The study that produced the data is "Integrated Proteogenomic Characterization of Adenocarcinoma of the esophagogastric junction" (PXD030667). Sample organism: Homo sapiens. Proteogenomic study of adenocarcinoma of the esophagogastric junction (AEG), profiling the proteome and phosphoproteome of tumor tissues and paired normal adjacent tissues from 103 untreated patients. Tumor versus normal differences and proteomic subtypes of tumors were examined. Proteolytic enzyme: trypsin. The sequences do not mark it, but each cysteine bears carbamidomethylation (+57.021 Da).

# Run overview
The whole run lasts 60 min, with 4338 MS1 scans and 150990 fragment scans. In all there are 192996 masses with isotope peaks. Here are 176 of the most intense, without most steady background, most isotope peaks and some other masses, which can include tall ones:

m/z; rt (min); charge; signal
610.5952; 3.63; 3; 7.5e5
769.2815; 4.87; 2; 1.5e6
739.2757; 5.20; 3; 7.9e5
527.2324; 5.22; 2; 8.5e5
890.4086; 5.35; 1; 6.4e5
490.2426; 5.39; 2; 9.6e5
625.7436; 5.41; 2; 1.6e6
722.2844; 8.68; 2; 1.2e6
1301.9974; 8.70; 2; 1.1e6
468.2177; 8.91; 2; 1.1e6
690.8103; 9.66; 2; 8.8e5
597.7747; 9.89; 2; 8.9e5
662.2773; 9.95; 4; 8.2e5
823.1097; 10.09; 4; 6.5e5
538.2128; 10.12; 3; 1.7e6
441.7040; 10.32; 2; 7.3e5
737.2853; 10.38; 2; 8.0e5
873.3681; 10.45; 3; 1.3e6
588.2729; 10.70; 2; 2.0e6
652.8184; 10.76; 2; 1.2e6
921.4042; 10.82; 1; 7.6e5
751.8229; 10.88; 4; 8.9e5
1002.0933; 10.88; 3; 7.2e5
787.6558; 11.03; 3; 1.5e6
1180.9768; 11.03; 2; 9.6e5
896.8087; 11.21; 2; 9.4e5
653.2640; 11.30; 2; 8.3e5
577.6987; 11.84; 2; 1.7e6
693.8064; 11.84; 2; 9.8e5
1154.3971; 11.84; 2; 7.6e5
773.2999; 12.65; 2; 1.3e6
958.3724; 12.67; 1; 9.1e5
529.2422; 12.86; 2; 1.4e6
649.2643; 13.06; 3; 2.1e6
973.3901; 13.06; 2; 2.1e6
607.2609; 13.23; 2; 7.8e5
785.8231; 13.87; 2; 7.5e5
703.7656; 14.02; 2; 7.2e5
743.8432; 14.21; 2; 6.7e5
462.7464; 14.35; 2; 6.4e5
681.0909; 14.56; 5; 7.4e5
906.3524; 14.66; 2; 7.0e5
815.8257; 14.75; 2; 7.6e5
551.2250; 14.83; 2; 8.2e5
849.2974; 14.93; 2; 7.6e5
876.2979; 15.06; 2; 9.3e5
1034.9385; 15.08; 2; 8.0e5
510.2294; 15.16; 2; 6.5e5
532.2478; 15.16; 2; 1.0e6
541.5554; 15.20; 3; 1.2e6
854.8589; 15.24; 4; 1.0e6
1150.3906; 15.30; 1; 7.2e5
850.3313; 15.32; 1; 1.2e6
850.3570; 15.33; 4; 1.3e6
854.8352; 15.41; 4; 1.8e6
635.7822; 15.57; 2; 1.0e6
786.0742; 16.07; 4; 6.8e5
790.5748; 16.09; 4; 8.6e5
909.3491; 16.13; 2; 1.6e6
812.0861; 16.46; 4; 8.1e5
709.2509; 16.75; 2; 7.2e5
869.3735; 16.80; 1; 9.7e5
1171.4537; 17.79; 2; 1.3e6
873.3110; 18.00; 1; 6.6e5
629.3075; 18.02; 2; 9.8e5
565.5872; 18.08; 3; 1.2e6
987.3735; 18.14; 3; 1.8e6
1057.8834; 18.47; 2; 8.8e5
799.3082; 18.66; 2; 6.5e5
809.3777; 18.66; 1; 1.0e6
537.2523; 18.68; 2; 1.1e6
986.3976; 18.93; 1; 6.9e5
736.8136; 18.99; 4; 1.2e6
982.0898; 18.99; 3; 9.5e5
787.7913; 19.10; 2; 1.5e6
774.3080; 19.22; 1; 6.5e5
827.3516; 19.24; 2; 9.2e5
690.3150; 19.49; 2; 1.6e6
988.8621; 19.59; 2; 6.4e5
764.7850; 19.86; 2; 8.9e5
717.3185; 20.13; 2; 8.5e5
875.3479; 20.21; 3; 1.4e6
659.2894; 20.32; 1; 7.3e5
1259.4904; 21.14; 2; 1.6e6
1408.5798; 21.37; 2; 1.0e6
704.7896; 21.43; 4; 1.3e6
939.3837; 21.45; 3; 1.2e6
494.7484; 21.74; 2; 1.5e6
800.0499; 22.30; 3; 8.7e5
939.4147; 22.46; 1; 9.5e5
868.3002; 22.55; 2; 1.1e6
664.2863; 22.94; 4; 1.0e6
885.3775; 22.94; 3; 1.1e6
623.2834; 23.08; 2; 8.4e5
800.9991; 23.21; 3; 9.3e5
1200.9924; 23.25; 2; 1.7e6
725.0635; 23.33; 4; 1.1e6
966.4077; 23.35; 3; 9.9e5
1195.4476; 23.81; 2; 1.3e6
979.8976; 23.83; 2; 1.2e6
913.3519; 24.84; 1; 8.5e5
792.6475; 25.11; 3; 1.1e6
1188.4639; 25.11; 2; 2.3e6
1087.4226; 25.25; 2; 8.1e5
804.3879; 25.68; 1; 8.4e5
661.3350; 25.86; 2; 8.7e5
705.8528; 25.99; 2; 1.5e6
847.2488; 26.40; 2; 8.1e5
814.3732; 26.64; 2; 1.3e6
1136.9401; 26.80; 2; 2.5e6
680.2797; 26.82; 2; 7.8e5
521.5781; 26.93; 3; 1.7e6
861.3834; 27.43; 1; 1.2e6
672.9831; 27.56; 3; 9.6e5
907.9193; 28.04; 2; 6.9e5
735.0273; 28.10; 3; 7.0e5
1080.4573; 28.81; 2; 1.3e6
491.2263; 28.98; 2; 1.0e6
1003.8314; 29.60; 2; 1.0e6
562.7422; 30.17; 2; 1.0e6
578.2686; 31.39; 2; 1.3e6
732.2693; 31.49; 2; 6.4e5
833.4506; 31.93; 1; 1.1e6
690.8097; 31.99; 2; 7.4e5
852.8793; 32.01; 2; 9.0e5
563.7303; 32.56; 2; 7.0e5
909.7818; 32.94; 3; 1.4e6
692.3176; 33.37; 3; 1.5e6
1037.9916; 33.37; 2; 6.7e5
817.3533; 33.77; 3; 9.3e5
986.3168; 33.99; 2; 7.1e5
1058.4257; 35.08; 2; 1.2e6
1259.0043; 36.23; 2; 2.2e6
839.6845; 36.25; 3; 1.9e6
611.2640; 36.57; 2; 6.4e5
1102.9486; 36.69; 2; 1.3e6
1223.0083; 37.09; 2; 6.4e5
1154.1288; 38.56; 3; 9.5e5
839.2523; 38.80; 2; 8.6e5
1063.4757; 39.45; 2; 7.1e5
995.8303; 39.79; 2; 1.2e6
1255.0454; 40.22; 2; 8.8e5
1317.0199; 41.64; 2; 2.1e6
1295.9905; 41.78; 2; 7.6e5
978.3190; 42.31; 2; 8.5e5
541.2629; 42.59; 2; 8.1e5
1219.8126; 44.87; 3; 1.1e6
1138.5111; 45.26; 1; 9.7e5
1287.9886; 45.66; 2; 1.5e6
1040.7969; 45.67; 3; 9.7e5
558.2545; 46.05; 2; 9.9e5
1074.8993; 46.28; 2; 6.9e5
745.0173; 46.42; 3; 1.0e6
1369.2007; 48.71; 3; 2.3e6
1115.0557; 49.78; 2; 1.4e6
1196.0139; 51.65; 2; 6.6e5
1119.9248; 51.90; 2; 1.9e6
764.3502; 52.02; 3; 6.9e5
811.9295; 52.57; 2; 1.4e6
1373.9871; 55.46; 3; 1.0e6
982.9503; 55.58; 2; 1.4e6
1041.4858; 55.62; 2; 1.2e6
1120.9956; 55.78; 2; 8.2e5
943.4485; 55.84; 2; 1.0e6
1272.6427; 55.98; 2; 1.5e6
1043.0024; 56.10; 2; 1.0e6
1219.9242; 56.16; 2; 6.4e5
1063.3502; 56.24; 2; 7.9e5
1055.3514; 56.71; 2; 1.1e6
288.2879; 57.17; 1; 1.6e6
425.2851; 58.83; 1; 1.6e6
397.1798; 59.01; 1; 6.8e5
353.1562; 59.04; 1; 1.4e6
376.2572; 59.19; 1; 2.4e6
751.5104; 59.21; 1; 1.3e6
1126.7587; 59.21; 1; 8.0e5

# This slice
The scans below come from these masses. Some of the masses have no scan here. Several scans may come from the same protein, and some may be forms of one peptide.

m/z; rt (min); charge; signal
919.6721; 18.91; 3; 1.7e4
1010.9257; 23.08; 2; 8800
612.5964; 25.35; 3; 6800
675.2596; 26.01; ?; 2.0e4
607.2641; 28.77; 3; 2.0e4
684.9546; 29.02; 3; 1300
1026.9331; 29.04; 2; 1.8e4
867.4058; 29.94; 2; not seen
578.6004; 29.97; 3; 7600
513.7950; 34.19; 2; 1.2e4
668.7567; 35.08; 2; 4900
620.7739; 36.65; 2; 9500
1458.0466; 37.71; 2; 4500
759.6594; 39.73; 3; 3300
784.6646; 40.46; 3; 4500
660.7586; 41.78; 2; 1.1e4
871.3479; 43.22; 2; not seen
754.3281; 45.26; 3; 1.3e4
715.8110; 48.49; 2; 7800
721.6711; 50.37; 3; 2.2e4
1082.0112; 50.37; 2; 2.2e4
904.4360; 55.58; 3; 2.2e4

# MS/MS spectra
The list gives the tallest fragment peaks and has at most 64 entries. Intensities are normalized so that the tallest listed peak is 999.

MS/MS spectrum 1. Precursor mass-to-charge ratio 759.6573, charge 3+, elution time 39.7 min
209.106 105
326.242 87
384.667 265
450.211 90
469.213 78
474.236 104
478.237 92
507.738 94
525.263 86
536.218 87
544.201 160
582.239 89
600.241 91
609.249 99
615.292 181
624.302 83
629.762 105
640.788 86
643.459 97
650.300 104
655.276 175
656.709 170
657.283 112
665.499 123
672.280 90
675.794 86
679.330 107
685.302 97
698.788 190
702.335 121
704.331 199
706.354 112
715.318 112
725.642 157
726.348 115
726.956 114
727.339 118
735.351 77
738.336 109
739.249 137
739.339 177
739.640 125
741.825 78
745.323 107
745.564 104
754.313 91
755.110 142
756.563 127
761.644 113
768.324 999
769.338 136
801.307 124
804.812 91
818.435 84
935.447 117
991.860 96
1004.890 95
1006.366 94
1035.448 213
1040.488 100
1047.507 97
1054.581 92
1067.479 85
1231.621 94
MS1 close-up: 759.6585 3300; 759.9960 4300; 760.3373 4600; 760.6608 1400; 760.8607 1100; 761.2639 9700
Peptide call: AHESVVKS(+79.97)EDFSLPAYM(+15.99)DR
P(correct): 35%
Also possible: AHESVVKSEDFS(+79.97)LPAYM(+15.99)DR, 30%; AHES(+79.97)VVKSEDFSLPAYM(+15.99)DR, 25%
The fragments leave the site open.
From: Cytochrome c oxidase subunit 4 isoform 1, mitochondrial (COX4I1, P13073)
Fragment ions (best match): y4 600.24 | y6 768.32 | y6^2 384.67 | b2 209.11 | b11^2 655.28 | b12^2 698.79 | y4-18 582.24 | y6-64 704.33 | b13-98^2 706.35

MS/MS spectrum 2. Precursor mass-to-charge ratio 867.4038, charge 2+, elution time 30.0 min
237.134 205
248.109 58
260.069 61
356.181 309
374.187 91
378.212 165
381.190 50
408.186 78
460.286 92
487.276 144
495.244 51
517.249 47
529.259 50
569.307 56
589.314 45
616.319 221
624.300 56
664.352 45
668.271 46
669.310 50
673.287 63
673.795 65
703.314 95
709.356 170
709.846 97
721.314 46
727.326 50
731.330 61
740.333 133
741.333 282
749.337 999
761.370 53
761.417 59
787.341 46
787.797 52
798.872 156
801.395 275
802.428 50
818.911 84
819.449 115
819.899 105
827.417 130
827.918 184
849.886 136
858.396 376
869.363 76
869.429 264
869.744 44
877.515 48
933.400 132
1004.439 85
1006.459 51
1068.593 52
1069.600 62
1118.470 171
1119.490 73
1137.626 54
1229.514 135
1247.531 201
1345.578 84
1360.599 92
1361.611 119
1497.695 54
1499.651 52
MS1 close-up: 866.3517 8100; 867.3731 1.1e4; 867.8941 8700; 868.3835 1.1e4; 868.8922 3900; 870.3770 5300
Peptide call: HVHLENATEY(+79.97)ATLR
P(correct): 99%
From: Uncharacterized protein C11orf52 (C11orf52, Q96A22)
Fragment ions: y4 460.29 | y5 703.31 | y7 933.40 | y8 1004.44 | y9 1118.47 | y10 1247.53 | y11 1360.60 | y12 1497.70 | y12^2 749.34 | y13^2 798.87 | b2 237.13 | b3 374.19 | b4 487.28 | b5 616.32 | b7 801.40 | b11 1345.58 | b11^2 673.29 | y10-18 1229.51 | y12-18^2 740.33 | b3-18 356.18 | parent-18^2 858.40 | b11^2 iso1 673.80 | y11 iso1 1361.61

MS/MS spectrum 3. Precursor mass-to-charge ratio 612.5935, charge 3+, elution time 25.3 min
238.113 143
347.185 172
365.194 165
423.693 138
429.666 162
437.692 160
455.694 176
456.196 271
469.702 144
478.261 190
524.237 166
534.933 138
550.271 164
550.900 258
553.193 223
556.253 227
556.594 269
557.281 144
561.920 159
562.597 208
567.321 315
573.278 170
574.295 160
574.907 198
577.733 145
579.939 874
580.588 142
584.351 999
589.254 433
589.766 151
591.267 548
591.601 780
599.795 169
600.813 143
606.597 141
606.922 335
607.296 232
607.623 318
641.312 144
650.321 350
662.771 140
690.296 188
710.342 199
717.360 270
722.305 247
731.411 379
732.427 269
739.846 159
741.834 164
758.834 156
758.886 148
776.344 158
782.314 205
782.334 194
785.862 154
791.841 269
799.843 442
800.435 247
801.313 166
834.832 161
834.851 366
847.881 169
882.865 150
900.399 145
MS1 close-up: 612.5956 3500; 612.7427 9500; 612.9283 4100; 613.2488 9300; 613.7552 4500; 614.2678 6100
Peptide call: APSHM(+15.99)SSSHS(+79.97)FPQLAR
P(correct): 45%
Also possible: APSHM(+15.99)S(+79.97)SSHSFPQLAR, 20%; APSHM(+15.99)SS(+79.97)SHSFPQLAR, 15%; APSHM(+15.99)SSS(+79.97)HSFPQLAR, 15%
The fragments leave the site open.
From: Angiomotin-like protein 2 (AMOTL2, Q9Y2J4)
Fragment ions (best match): y5 584.35 | y6 731.41 | y12^2 722.31 | y15^2 882.87 | b8 801.31 | b9^2 469.70 | b10^2 553.19 | y5-17 567.32 | y7-98 800.44 | y11-98^2 599.80 | y13-17^2 782.33 | b11-98^2 577.73 | b13-98^2 690.30 | parent-98^3 579.94 | parent-64^3 591.27 | parent-18^3 606.60 | parent-17^3 606.92 | parent-64^3 iso1 591.60

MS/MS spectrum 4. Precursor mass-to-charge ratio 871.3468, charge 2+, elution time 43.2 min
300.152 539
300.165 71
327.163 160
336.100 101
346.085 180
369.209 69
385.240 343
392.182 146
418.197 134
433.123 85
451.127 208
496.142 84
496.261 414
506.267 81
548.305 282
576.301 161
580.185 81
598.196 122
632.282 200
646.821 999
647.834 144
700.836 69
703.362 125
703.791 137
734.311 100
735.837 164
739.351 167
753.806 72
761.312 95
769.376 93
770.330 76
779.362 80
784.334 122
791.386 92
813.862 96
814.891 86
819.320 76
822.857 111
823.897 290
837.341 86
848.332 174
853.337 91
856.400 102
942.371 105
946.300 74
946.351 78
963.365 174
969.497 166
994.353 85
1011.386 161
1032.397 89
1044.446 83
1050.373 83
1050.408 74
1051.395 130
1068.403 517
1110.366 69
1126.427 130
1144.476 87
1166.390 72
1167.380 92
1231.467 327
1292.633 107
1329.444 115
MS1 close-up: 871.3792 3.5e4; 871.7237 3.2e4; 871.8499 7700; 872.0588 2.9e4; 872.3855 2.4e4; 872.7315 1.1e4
Peptide call: LADLYGS(+79.97)KDTFDDDS
P(correct): 98%
From: Cadherin-11 (CDH11, P55287)
Fragment ions: y3 336.10 | y4 451.13 | y5 598.20 | y8 942.37 | y10 1166.39 | y11 1329.44 | b3 300.15 | b5 576.30 | b10 1144.48 | b12^2 703.79 | b13^2 761.31 | y4-18 433.12 | y5-18 580.19 | y9-98 1011.39 | y10-98 1068.40 | y11-98 1231.47 | a5 548.31 | int(DDD) 346.09 | int(DLY) 392.18

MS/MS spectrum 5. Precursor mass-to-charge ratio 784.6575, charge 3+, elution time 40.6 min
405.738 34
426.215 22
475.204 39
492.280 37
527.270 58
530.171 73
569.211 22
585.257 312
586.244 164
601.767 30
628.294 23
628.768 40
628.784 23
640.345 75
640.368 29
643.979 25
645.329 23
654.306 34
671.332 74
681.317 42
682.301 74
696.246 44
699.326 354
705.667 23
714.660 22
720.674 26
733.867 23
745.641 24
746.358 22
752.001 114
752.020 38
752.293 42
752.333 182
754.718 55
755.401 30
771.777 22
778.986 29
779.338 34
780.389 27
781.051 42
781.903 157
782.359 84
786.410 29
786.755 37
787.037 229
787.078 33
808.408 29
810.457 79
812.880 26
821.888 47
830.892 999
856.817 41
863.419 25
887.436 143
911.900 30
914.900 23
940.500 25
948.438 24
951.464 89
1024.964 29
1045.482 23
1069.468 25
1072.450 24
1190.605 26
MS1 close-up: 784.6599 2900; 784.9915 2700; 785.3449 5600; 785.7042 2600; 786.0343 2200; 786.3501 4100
Peptide call: HS(+79.97)PQPS(+79.97)PSSSFNEGLLTGGHR
P(correct): 60%
Also possible: HS(+79.97)PQPSPSSS(+79.97)FNEGLLTGGHR, 10%; HS(+79.97)PQPSPSS(+79.97)SFNEGLLTGGHR, 10%; HS(+79.97)PQPSPS(+79.97)SSFNEGLLTGGHR, 5%
The fragments leave the site open.
From: Angiomotin-like protein 2 (AMOTL2, Q9Y2J4)
Fragment ions (best match): y4 426.22 | y5 527.27 | y6 640.35 | y8 810.46 | y8^2 405.74 | y17^2 911.90 | b4 530.17 | b13^2 771.78 | b15^2 856.82 | b6-98 696.25 | b17-98^2 914.90 | parent-98^3 752.00 | parent-17^3 778.99 | parent-98^3 iso1 752.33

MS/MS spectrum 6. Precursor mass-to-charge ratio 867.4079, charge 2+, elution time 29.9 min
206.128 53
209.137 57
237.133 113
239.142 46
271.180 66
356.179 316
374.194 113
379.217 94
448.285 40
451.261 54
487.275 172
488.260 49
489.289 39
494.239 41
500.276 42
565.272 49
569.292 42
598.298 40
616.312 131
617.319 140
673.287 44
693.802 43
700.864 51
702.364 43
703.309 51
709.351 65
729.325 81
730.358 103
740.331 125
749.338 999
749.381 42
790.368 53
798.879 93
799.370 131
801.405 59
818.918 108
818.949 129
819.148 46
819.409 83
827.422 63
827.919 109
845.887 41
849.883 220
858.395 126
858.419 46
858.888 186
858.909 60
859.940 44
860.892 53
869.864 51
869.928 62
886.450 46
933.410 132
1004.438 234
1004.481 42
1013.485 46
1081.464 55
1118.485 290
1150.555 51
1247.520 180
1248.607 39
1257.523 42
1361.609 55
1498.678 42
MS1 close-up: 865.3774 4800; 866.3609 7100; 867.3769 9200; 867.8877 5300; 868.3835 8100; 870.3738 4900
Same precursor as scan 2 and at about the same time. Recurring here: that scan's b11^2, y5, y7, y8, y9, y10, y12^2 and y13^2.
Peptide call: HVHLENATEY(+79.97)ATLR
P(correct): 99%
From: Uncharacterized protein C11orf52 (C11orf52, Q96A22)
Fragment ions: y5 703.31 | y7 933.41 | y8 1004.44 | y9 1118.49 | y10 1247.52 | y12^2 749.34 | y13^2 798.88 | b2 237.13 | b3 374.19 | b4 487.28 | b5 616.31 | b6 730.36 | b7 801.41 | b11^2 673.29 | y2-17 271.18 | y12-18^2 740.33 | y13-17^2 790.37 | b3-18 356.18 | b5-18 598.30 | b9-18 1013.49 | a2 209.14 | a6 702.36 | parent-18^2 858.40 | parent-17^2 858.89

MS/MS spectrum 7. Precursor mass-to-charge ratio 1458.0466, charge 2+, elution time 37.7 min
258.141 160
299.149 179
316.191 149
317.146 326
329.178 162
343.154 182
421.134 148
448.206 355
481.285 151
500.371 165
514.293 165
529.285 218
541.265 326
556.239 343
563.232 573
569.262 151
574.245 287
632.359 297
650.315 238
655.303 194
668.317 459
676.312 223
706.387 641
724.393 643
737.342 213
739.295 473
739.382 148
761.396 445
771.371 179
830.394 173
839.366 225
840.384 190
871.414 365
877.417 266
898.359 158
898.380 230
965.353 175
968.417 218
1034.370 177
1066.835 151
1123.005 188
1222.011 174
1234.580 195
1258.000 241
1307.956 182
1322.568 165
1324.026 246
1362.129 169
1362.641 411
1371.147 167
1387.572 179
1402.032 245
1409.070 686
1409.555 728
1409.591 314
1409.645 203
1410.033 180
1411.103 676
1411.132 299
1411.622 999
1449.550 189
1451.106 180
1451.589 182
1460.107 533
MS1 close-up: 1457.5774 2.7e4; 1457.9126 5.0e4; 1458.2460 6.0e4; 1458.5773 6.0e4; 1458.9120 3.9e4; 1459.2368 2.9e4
Peptide call: GDAPDLVDDGEDES(+79.97)AEHDEYIDGDEK
P(correct): 90%
From: Spliceosome-associated protein CWC27 homolog (CWC27, Q6UX04)
Fragment ions: y4 448.21 | y5 563.23 | y6 676.31 | y7 839.37 | y8 968.42 | b6 569.26 | b7 668.32 | b9 898.38 | y2-18 258.14 | b7-18 650.32 | b18-18^2 965.35 | a6 541.27 | parent-98^2 1409.07 | parent-17^2 1449.55

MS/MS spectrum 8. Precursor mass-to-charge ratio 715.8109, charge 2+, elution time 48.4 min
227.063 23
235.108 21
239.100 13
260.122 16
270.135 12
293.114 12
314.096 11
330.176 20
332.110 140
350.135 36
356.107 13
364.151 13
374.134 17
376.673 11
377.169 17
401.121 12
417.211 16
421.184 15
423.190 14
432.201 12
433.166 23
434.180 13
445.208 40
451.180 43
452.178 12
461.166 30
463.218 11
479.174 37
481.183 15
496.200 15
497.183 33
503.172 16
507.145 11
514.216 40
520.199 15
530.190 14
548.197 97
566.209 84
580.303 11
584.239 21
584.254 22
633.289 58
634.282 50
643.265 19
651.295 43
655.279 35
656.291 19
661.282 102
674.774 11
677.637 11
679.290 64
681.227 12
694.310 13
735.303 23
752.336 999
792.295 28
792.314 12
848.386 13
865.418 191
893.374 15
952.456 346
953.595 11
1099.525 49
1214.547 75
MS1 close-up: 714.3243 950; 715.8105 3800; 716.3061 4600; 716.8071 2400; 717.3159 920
Peptide call: SEDFSLPAYMDR
P(correct): 99%
From: Cytochrome c oxidase subunit 4 isoform 1, mitochondrial (COX4I1, P13073)
Fragment ions: y3 421.18 | y4 584.25 | y5 655.28 | y6 752.34 | y6^2 376.67 | y7 865.42 | y8 952.46 | y9 1099.53 | y10 1214.55 | b3 332.11 | b4 479.17 | b5 566.21 | b6 679.29 | y6-17 735.30 | y7-17 848.39 | b3-18 314.10 | b4-18 461.17 | b5-18 548.20 | b6-18 661.28 | a4 451.18 | a6 651.30 | int(FS) 235.11 | int(DFS) 350.14 | int(DFSL) 463.22

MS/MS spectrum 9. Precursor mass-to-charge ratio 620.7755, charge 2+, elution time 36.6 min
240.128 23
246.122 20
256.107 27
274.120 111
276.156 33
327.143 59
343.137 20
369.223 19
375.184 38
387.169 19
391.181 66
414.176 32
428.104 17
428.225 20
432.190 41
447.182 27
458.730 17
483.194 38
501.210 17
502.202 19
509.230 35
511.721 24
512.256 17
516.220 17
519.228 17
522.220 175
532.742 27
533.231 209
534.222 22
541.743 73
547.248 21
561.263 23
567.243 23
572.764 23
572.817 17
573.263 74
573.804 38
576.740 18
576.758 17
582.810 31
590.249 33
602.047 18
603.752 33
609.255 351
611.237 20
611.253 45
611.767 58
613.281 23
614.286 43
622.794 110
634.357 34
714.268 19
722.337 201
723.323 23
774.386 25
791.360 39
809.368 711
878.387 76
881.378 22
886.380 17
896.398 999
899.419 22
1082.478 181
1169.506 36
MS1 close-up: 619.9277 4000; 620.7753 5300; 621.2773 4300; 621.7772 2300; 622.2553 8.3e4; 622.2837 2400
Peptide call: ASWSSLSMDEK
P(correct): 99%
From: Cytochrome c oxidase subunit 4 isoform 1, mitochondrial (COX4I1, P13073)
Fragment ions: y2 276.16 | y3 391.18 | y4 522.22 | y5 609.26 | y6 722.34 | y7 809.37 | y8 896.40 | y9 1082.48 | y9^2 541.74 | y10 1169.51 | b4 432.19 | y7-18 791.36 | y8-18 878.39 | y9-18^2 532.74 | y9-17^2 533.23 | y10-17^2 576.74 | b3-18 327.14 | b4-18 414.18 | b5-18 501.21 | b6-18 614.29 | parent-18^2 611.77 | int(SW-28) 246.12 | int(SW-18) 256.11 | int(SW) 274.12 | int(SSLS) 375.18

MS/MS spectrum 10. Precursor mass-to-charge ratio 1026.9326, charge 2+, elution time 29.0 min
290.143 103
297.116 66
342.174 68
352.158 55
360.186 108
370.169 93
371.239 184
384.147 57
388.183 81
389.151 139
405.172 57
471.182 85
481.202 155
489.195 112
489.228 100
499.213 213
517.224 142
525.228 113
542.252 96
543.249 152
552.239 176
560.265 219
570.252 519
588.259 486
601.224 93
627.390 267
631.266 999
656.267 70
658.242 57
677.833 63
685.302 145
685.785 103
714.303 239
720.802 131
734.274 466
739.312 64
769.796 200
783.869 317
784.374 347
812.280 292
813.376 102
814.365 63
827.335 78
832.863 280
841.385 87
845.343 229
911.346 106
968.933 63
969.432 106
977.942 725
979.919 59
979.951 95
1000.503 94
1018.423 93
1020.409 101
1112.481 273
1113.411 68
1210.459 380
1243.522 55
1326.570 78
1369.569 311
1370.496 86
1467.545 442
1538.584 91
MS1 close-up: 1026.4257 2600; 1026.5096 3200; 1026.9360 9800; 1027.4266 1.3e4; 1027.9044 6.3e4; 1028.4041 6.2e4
Peptide call: LCDPDGLS(+79.97)DEEDQKPVR
P(correct): 90%
From: Protein cramped-like (CRAMP1, Q96RY5)
Fragment ions: y3 371.24 | y5 627.39 | y8 1000.50 | y14^2 832.86 | b3 389.15 | b5 601.22 | b6 658.24 | y12-98^2 677.83 | y14-98^2 783.87 | y15-98^2 841.39 | parent-98^2 977.94 | parent-17^2 1018.42 | y14-98^2 iso1 784.37

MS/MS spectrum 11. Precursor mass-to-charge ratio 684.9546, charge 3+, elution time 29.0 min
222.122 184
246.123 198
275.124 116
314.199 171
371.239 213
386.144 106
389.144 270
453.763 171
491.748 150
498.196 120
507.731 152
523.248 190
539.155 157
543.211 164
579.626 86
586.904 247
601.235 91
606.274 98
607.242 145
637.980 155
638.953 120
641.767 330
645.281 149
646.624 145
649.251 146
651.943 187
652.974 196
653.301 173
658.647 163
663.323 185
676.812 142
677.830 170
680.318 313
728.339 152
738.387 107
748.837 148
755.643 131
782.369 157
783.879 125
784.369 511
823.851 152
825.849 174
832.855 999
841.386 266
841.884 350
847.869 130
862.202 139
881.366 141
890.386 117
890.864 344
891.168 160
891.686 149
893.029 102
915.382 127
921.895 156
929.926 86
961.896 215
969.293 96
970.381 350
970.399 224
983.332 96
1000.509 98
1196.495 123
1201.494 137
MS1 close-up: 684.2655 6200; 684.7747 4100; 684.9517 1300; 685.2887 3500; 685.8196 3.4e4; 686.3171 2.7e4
The same neutral mass as scan 10, in a different charge state and at about the same time. The peaks in common include scan 10's b3, b5, y3, y8 and y14^2.
Peptide call: LCDPDGLS(+79.97)DEEDQKPVR
P(correct): 99%
From: Protein cramped-like (CRAMP1, Q96RY5)
Fragment ions: y3 371.24 | y5^2 314.20 | y8 1000.51 | y10^2 641.77 | y14^2 832.86 | y15^2 890.39 | y16^2 970.40 | b3 389.14 | b5 601.24 | y8-18^2 491.75 | y12-98^2 677.83 | y14-98^2 783.88 | y14-18^2 823.85 | y15-98^2 841.39 | y15-18^2 881.37 | y16-17^2 961.90 | a2 246.12 | y15-98^2 iso1 841.88

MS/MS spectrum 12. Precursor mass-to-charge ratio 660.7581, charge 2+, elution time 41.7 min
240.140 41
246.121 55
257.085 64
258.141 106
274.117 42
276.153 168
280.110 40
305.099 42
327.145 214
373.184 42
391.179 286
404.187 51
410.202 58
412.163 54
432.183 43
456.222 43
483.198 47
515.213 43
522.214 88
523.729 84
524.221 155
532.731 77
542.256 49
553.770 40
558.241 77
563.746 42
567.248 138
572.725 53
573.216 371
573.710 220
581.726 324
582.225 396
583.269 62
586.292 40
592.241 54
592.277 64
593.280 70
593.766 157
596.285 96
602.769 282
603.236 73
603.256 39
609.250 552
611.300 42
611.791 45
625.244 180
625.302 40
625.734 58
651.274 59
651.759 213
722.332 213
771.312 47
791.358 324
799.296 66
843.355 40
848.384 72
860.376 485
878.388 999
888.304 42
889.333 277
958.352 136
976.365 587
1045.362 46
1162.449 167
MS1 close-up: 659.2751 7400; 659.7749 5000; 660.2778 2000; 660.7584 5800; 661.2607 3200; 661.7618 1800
Relative to scan 9, this peptide measures about 79.97 Da heavier. The peaks in common include that scan's b4, y2, y3, y4, y5 and y6. Moved by the same mass, divided by the ion's charge: scan 9's y7 to 889.33, y8 to 976.37, y9 to 1162.45, y9^2 to 581.73.
Peptide call: ASWSS(+79.97)LSMDEK
P(correct): 99%
From: Cytochrome c oxidase subunit 4 isoform 1, mitochondrial (COX4I1, P13073)
Fragment ions: y2 276.15 | y3 391.18 | y4 522.21 | y5 609.25 | y6 722.33 | y7 889.33 | y8 976.37 | y9 1162.45 | y9^2 581.73 | y10^2 625.24 | b4 432.18 | b7 799.30 | b9 1045.36 | y2-18 258.14 | y7-98 791.36 | y8-98 878.39 | y8-18 958.35 | y9-98^2 532.73 | y9-18^2 572.73 | y9-17^2 573.22 | b3-18 327.15 | a4 404.19 | parent-18^2 651.76 | int(SW-28) 246.12 | int(SW) 274.12 | y9^2 iso1 582.23

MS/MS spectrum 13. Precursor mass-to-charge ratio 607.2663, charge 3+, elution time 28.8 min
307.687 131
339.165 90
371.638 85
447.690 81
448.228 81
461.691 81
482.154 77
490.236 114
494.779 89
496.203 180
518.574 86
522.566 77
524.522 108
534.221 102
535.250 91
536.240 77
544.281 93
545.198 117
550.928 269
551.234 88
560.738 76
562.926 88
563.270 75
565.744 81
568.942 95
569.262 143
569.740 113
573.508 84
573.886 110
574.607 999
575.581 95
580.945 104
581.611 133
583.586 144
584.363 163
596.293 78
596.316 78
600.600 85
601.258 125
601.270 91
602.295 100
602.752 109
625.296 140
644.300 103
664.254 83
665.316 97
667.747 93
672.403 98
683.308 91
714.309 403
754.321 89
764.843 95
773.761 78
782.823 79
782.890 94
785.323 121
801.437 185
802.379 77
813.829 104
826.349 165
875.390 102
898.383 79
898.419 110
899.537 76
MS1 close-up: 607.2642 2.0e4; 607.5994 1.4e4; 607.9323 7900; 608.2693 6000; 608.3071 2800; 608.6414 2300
Peptide call: APSHMSSSHS(+79.97)FPQLAR
P(correct): 85%
From: Angiomotin-like protein 2 (AMOTL2, Q9Y2J4)
Fragment ions: y7 898.42 | y12^2 714.31 | y14^2 826.35 | y15^3 583.59 | b8 785.32 | b9^2 461.69 | b10^2 545.20 | y12-98^2 665.32 | b10-98^2 496.20 | b11-98^2 569.74 | parent-98^3 574.61 | parent-18^3 601.27

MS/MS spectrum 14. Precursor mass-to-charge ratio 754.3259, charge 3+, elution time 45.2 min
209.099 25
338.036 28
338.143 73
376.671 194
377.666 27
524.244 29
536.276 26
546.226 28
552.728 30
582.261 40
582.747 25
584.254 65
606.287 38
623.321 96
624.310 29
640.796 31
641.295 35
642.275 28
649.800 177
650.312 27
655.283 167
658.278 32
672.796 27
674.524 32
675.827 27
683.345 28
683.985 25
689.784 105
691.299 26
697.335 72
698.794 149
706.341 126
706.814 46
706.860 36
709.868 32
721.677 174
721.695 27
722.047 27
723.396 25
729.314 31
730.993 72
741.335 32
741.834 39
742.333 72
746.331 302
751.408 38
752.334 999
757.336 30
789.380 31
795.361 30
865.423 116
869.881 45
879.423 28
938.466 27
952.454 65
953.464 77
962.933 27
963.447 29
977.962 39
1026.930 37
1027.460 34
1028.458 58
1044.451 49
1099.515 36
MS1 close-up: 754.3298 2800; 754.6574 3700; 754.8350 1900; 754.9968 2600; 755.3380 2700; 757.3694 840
Against scan 8, this peptide measures about 830.35 Da heavier. Recurring here: that scan's y4, y5, y6, y6^2, y7, y8 and y9.
Peptide call: AHESVVKS(+79.97)EDFSLPAYMDR
P(correct): 99%
From: Cytochrome c oxidase subunit 4 isoform 1, mitochondrial (COX4I1, P13073)
Fragment ions: y4 584.25 | y5 655.28 | y6 752.33 | y6^2 376.67 | y7 865.42 | y8 952.45 | y9 1099.52 | b2 209.10 | b3 338.14 | b5 524.24 | b6 623.32 | b7 751.41 | b12^2 698.79 | y12-98^2 706.81 | y17-98^2 977.96 | b11-98^2 606.29 | b12-98^2 649.80 | b12-18^2 689.78 | b13-98^2 706.34 | b13-18^2 746.33 | b14-17^2 795.36 | parent-98^3 721.68 | y8 iso1 953.46

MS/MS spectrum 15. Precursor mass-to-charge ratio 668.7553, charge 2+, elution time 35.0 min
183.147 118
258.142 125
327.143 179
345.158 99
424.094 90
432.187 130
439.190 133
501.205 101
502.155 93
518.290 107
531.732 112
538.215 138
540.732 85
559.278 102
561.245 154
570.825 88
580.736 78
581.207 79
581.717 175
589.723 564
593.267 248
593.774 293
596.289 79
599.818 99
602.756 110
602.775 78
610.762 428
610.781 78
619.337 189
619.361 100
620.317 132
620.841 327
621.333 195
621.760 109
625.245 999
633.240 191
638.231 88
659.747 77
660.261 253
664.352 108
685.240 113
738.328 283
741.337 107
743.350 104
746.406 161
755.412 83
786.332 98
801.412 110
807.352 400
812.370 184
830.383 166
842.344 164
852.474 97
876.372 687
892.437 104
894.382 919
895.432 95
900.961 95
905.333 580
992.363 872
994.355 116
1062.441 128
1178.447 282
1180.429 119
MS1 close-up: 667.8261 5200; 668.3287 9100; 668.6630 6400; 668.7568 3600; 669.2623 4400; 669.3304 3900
Against scan 12, this peptide measures about 15.99 Da heavier. Shared peaks include scan 12's b4. Moved by the same mass: scan 12's y4 to 538.22, y5 to 625.25, y6 to 738.33, y7 to 905.33, y8 to 992.36.
Peptide call: ASWSS(+79.97)LSM(+15.99)DEK
P(correct): 98%
From: Cytochrome c oxidase subunit 4 isoform 1, mitochondrial (COX4I1, P13073)
Fragment ions: y4 538.22 | y5 625.25 | y6 738.33 | y7 905.33 | y8 992.36 | y9 1178.45 | y9^2 589.72 | y10^2 633.24 | b3 345.16 | b4 432.19 | y2-18 258.14 | y7-98 807.35 | y8-98 894.38 | y9-98^2 540.73 | y9-17^2 581.21 | b3-18 327.14 | b5-98 501.21 | parent-18^2 659.75

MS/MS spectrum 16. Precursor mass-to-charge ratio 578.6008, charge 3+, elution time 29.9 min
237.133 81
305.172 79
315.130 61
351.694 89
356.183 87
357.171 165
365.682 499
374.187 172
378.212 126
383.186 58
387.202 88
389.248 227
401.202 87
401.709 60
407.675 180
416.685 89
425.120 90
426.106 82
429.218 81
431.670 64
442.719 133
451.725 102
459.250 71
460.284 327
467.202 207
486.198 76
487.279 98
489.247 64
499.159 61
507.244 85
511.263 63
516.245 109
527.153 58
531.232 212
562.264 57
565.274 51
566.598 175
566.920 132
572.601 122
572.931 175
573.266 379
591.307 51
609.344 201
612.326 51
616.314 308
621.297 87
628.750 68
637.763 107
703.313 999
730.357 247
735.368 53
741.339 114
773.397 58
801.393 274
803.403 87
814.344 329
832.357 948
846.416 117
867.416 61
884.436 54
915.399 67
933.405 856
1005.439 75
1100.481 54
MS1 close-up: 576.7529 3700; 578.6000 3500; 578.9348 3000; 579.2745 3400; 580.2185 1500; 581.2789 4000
Same neutral mass as scan 2, at another charge and at about the same time. Shared peaks include scan 2's b2, b3, b4, b5, b7, y4, y5 and y7.
Peptide call: HVHLENATEY(+79.97)ATLR
P(correct): 99%
From: Uncharacterized protein C11orf52 (C11orf52, Q96A22)
Fragment ions: y3 389.25 | y4 460.28 | y5 703.31 | y6 832.36 | y6^2 416.69 | y7 933.41 | y7^2 467.20 | b2 237.13 | b3 374.19 | b4 487.28 | b5 616.31 | b6 730.36 | b6^2 365.68 | b7 801.39 | b7^2 401.20 | b8^2 451.73 | b9^2 516.25 | b10^2 637.76 | y6-18 814.34 | y6-18^2 407.68 | y7-18 915.40 | y9-18 1100.48 | b3-18 356.18 | b6-17^2 357.17 | b8-18 884.44 | b8-18^2 442.72 | b9-18^2 507.24 | b10-18^2 628.75 | a7 773.40 | parent-18^3 572.60 | parent-17^3 572.93 | int(ENA) 315.13

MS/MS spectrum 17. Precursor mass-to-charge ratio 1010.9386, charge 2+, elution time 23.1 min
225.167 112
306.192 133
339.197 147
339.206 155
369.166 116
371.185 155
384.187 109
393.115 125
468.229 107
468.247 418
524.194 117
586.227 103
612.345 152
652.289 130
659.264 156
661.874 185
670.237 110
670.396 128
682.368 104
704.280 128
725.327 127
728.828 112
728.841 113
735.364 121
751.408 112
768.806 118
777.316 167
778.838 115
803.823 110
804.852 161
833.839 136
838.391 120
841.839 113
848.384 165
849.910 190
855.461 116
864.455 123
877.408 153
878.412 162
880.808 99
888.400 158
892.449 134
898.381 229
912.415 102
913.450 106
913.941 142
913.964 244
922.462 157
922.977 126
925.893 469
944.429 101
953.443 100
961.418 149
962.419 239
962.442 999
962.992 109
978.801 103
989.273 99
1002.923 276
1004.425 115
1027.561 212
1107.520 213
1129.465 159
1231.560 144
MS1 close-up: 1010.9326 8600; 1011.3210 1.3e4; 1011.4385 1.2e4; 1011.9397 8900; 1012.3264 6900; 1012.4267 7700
Peptide call: VAPAEPQEAPDSTAAGGSAS(+79.97)K
P(correct): 65%
Also possible: VAPAEPQEAPDSTAAGGS(+79.97)ASK, 20%
The fragments leave the site open.
From: Triokinase/FMN cyclase (TKFC, Q3LXA3)
Fragment ions (best match): y6 586.23 | y16^2 777.32 | y17^2 841.84 | y19^2 925.89 | y20^2 961.42 | b4 339.21 | b5 468.25 | y10-18 898.38 | y16-17^2 768.81 | y20-98^2 912.42

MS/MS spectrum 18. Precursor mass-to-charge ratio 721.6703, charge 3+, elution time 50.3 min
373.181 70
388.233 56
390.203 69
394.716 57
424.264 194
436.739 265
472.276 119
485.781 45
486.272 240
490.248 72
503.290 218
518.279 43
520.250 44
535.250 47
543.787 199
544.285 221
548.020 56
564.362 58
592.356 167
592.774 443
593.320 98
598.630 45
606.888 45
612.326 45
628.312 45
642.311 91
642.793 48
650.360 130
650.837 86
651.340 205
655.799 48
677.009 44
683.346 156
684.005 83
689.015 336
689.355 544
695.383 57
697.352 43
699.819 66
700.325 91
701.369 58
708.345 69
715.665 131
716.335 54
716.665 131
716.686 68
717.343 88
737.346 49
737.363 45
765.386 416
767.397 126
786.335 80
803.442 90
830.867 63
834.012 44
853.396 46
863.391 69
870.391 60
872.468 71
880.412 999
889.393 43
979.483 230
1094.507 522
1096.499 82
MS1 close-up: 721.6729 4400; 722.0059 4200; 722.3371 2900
Peptide call: PGLRPAPNS(+79.97)VDVDDFINTR
P(correct): 99%
From: Cadherin-11 (CDH11, P55287)
Fragment ions: y3 390.20 | y4 503.29 | y5 650.36 | y6 765.39 | y7 880.41 | y8 979.48 | y8^2 490.25 | y9 1094.51 | y13^2 786.34 | y15^2 870.39 | b4 424.26 | b6 592.36 | b8 803.44 | b11^2 592.77 | b12^2 642.31 | b13^2 699.82 | b15^2 830.87 | y3-17 373.18 | y4-17 486.27 | y7-17 863.39 | y13-98^2 737.35 | b9-98 872.47 | b9-98^2 436.74 | b11-98^2 543.79 | b12-98^2 593.32 | b13-98^2 650.84 | b14-98^2 708.35 | a6 564.36 | parent-98^3 689.02 | parent-18^3 715.67 | b11-98^2 iso1 544.29 | parent-98^3 iso1 689.36 | b13^2 iso1 700.33

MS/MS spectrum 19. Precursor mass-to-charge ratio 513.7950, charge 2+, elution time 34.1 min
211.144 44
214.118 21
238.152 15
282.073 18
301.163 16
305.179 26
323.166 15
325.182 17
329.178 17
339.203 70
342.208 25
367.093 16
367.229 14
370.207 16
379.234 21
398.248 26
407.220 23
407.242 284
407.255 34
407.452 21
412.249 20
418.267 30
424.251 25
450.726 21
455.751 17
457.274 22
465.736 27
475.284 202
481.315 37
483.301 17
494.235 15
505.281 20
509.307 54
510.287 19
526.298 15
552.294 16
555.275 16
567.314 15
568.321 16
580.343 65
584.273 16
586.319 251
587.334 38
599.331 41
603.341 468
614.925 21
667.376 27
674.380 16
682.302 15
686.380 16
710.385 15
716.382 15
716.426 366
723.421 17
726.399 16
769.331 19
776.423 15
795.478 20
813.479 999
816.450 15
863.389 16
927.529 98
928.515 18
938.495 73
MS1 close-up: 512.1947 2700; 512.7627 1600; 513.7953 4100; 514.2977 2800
Peptide call: VNPIQGLASK
P(correct): 98%
From: Cytochrome c oxidase subunit 4 isoform 1, mitochondrial (COX4I1, P13073)
Fragment ions: y3 305.18 | y4 418.27 | y5 475.28 | y6 603.34 | y7 716.43 | y8 813.48 | y8^2 407.24 | y9 927.53 | b2 214.12 | b4 424.25 | y5-18 457.27 | y6-17 586.32 | y8-18 795.48 | y9-17^2 455.75 | b4-17 407.22 | b8-17 776.42 | parent-17^2 505.28 | int(PI) 211.14 | int(GLAS) 329.18 | int(PIQ) 339.20 | int(QGLA) 370.21 | int(PIQGL) 509.31 | int(PIQGLA) 580.34

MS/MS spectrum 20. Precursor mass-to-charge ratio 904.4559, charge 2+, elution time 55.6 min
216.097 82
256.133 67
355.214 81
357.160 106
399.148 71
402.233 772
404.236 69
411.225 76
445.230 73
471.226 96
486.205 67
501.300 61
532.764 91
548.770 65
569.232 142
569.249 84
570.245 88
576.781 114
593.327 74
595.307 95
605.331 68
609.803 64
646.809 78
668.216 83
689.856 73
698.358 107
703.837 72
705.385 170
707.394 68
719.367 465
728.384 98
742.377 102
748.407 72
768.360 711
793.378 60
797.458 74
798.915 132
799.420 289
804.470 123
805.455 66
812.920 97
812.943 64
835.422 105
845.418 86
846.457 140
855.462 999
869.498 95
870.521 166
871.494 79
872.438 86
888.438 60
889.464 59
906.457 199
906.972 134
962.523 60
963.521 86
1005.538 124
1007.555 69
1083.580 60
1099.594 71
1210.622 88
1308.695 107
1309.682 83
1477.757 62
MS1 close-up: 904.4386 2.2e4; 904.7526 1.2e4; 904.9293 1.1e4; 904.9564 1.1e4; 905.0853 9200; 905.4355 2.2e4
Peptide call: ILS(+79.97)DVTHSAVFGVPASK
P(correct): 55%
Also possible: ILSDVT(+79.97)HSAVFGVPASK, 45%
The fragments leave the site open.
From: AP2-associated protein kinase 1 (AAK1, Q2M2I8)
Fragment ions (best match): y4 402.23 | y5 501.30 | y7 705.39 | y8 804.47 | y10 962.52 | y11 1099.59 | b13^2 703.84 | y15-98^2 742.38 | y16-98^2 798.92 | b4-98 411.23 | b7-98 748.41 | b8-98 835.42 | b9-98 906.46 | b10-98 1005.54 | b13-98 1308.70 | parent-98^2 855.46

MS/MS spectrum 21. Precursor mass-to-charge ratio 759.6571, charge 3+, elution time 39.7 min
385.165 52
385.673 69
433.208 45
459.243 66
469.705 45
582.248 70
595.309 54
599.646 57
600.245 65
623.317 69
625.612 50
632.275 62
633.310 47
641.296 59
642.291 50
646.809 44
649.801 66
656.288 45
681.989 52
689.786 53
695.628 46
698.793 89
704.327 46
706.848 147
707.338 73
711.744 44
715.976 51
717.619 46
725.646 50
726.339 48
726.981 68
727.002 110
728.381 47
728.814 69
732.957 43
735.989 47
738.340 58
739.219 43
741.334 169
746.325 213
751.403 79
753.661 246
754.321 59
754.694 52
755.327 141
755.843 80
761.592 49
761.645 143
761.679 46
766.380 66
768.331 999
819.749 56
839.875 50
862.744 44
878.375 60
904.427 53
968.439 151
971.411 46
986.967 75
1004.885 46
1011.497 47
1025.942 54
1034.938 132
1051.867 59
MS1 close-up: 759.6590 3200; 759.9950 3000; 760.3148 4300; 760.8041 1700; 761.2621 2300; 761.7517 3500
Relative to scan 14, the neutral mass is about 15.99 Da heavier. The peaks in common include scan 14's b6, b7 and b12^2. Shifted by that mass: scan 14's y4 to 600.25, y6 to 768.33, y8 to 968.44.
Peptide call: AHESVVKS(+79.97)EDFSLPAYM(+15.99)DR
P(correct): 85%
From: Cytochrome c oxidase subunit 4 isoform 1, mitochondrial (COX4I1, P13073)
Fragment ions: y4 600.25 | y6 768.33 | y8 968.44 | y17^2 1034.94 | y18^3 735.99 | b6 623.32 | b7 751.40 | b12^2 698.79 | b13^2 755.33 | y6-64 704.33 | y17-18^2 1025.94 | b12-98^2 649.80 | b12-18^2 689.79 | b13-18^2 746.33 | parent-98^3 727.00 | parent-18^3 753.66

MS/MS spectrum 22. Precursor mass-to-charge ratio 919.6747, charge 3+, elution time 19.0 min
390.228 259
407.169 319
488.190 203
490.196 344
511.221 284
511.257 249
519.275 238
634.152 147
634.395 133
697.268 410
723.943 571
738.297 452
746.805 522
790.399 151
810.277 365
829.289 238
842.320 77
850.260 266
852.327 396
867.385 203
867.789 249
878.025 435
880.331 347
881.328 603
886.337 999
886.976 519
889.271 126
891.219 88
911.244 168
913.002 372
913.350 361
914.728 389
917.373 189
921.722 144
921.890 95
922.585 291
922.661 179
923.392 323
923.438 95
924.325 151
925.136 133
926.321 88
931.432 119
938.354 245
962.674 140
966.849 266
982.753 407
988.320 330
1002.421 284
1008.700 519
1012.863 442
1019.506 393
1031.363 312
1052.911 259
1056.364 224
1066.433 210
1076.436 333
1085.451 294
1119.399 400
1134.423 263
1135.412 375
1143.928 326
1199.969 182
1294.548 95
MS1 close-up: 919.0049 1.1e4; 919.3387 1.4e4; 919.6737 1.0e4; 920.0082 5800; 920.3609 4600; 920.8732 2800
Peptide call: none found

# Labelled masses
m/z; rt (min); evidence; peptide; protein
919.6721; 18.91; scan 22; not assigned; -
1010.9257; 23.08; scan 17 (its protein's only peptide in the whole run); VAPAEPQEAPDSTAAGGSAS(+79.97)K (site uncertain); TKFC (rests on one peptide)
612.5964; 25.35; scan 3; APSHM(+15.99)SSSHS(+79.97)FPQLAR (site uncertain); AMOTL2
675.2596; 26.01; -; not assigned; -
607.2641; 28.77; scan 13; APSHMSSSHS(+79.97)FPQLAR; AMOTL2
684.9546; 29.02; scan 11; LCDPDGLS(+79.97)DEEDQKPVR; CRAMP1
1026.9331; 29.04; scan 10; LCDPDGLS(+79.97)DEEDQKPVR; CRAMP1
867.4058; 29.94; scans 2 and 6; HVHLENATEY(+79.97)ATLR; C11orf52
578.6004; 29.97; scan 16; HVHLENATEY(+79.97)ATLR; C11orf52
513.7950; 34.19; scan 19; VNPIQGLASK; COX4I1
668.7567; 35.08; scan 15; ASWSS(+79.97)LSM(+15.99)DEK; COX4I1
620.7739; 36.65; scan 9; ASWSSLSMDEK; COX4I1
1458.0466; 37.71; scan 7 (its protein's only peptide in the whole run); GDAPDLVDDGEDES(+79.97)AEHDEYIDGDEK; CWC27 (rests on one peptide)
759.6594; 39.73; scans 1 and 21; AHESVVKS(+79.97)EDFSLPAYM(+15.99)DR; COX4I1
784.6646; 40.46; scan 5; HS(+79.97)PQPS(+79.97)PSSSFNEGLLTGGHR (site uncertain); AMOTL2
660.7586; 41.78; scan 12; ASWSS(+79.97)LSMDEK; COX4I1
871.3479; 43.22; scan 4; LADLYGS(+79.97)KDTFDDDS; CDH11
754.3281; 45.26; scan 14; AHESVVKS(+79.97)EDFSLPAYMDR; COX4I1
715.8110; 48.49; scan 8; SEDFSLPAYMDR; COX4I1
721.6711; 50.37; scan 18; PGLRPAPNS(+79.97)VDVDDFINTR; CDH11
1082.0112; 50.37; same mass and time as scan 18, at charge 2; PGLRPAPNS(+79.97)VDVDDFINTR; CDH11
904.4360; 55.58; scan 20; ILS(+79.97)DVTHSAVFGVPASK (site uncertain); AAK1

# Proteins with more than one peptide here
- Scans 1, 8, 9, 12, 14, 15, 19 and 21: 4 peptides of Cytochrome c oxidase subunit 4 isoform 1, mitochondrial (COX4I1, P13073). These scans cover residues 23-41, 68-78 and 150-159 of its 169 residues.
- Scans 3, 5 and 13: 2 peptides of Angiomotin-like protein 2 (AMOTL2, Q9Y2J4). These scans cover residues 174-189 and 601-621 of its 779 residues.
- Scans 4 and 18: 2 peptides of Cadherin-11 (CDH11, P55287). These scans cover residues 706-724 and 782-796 of its 796 residues.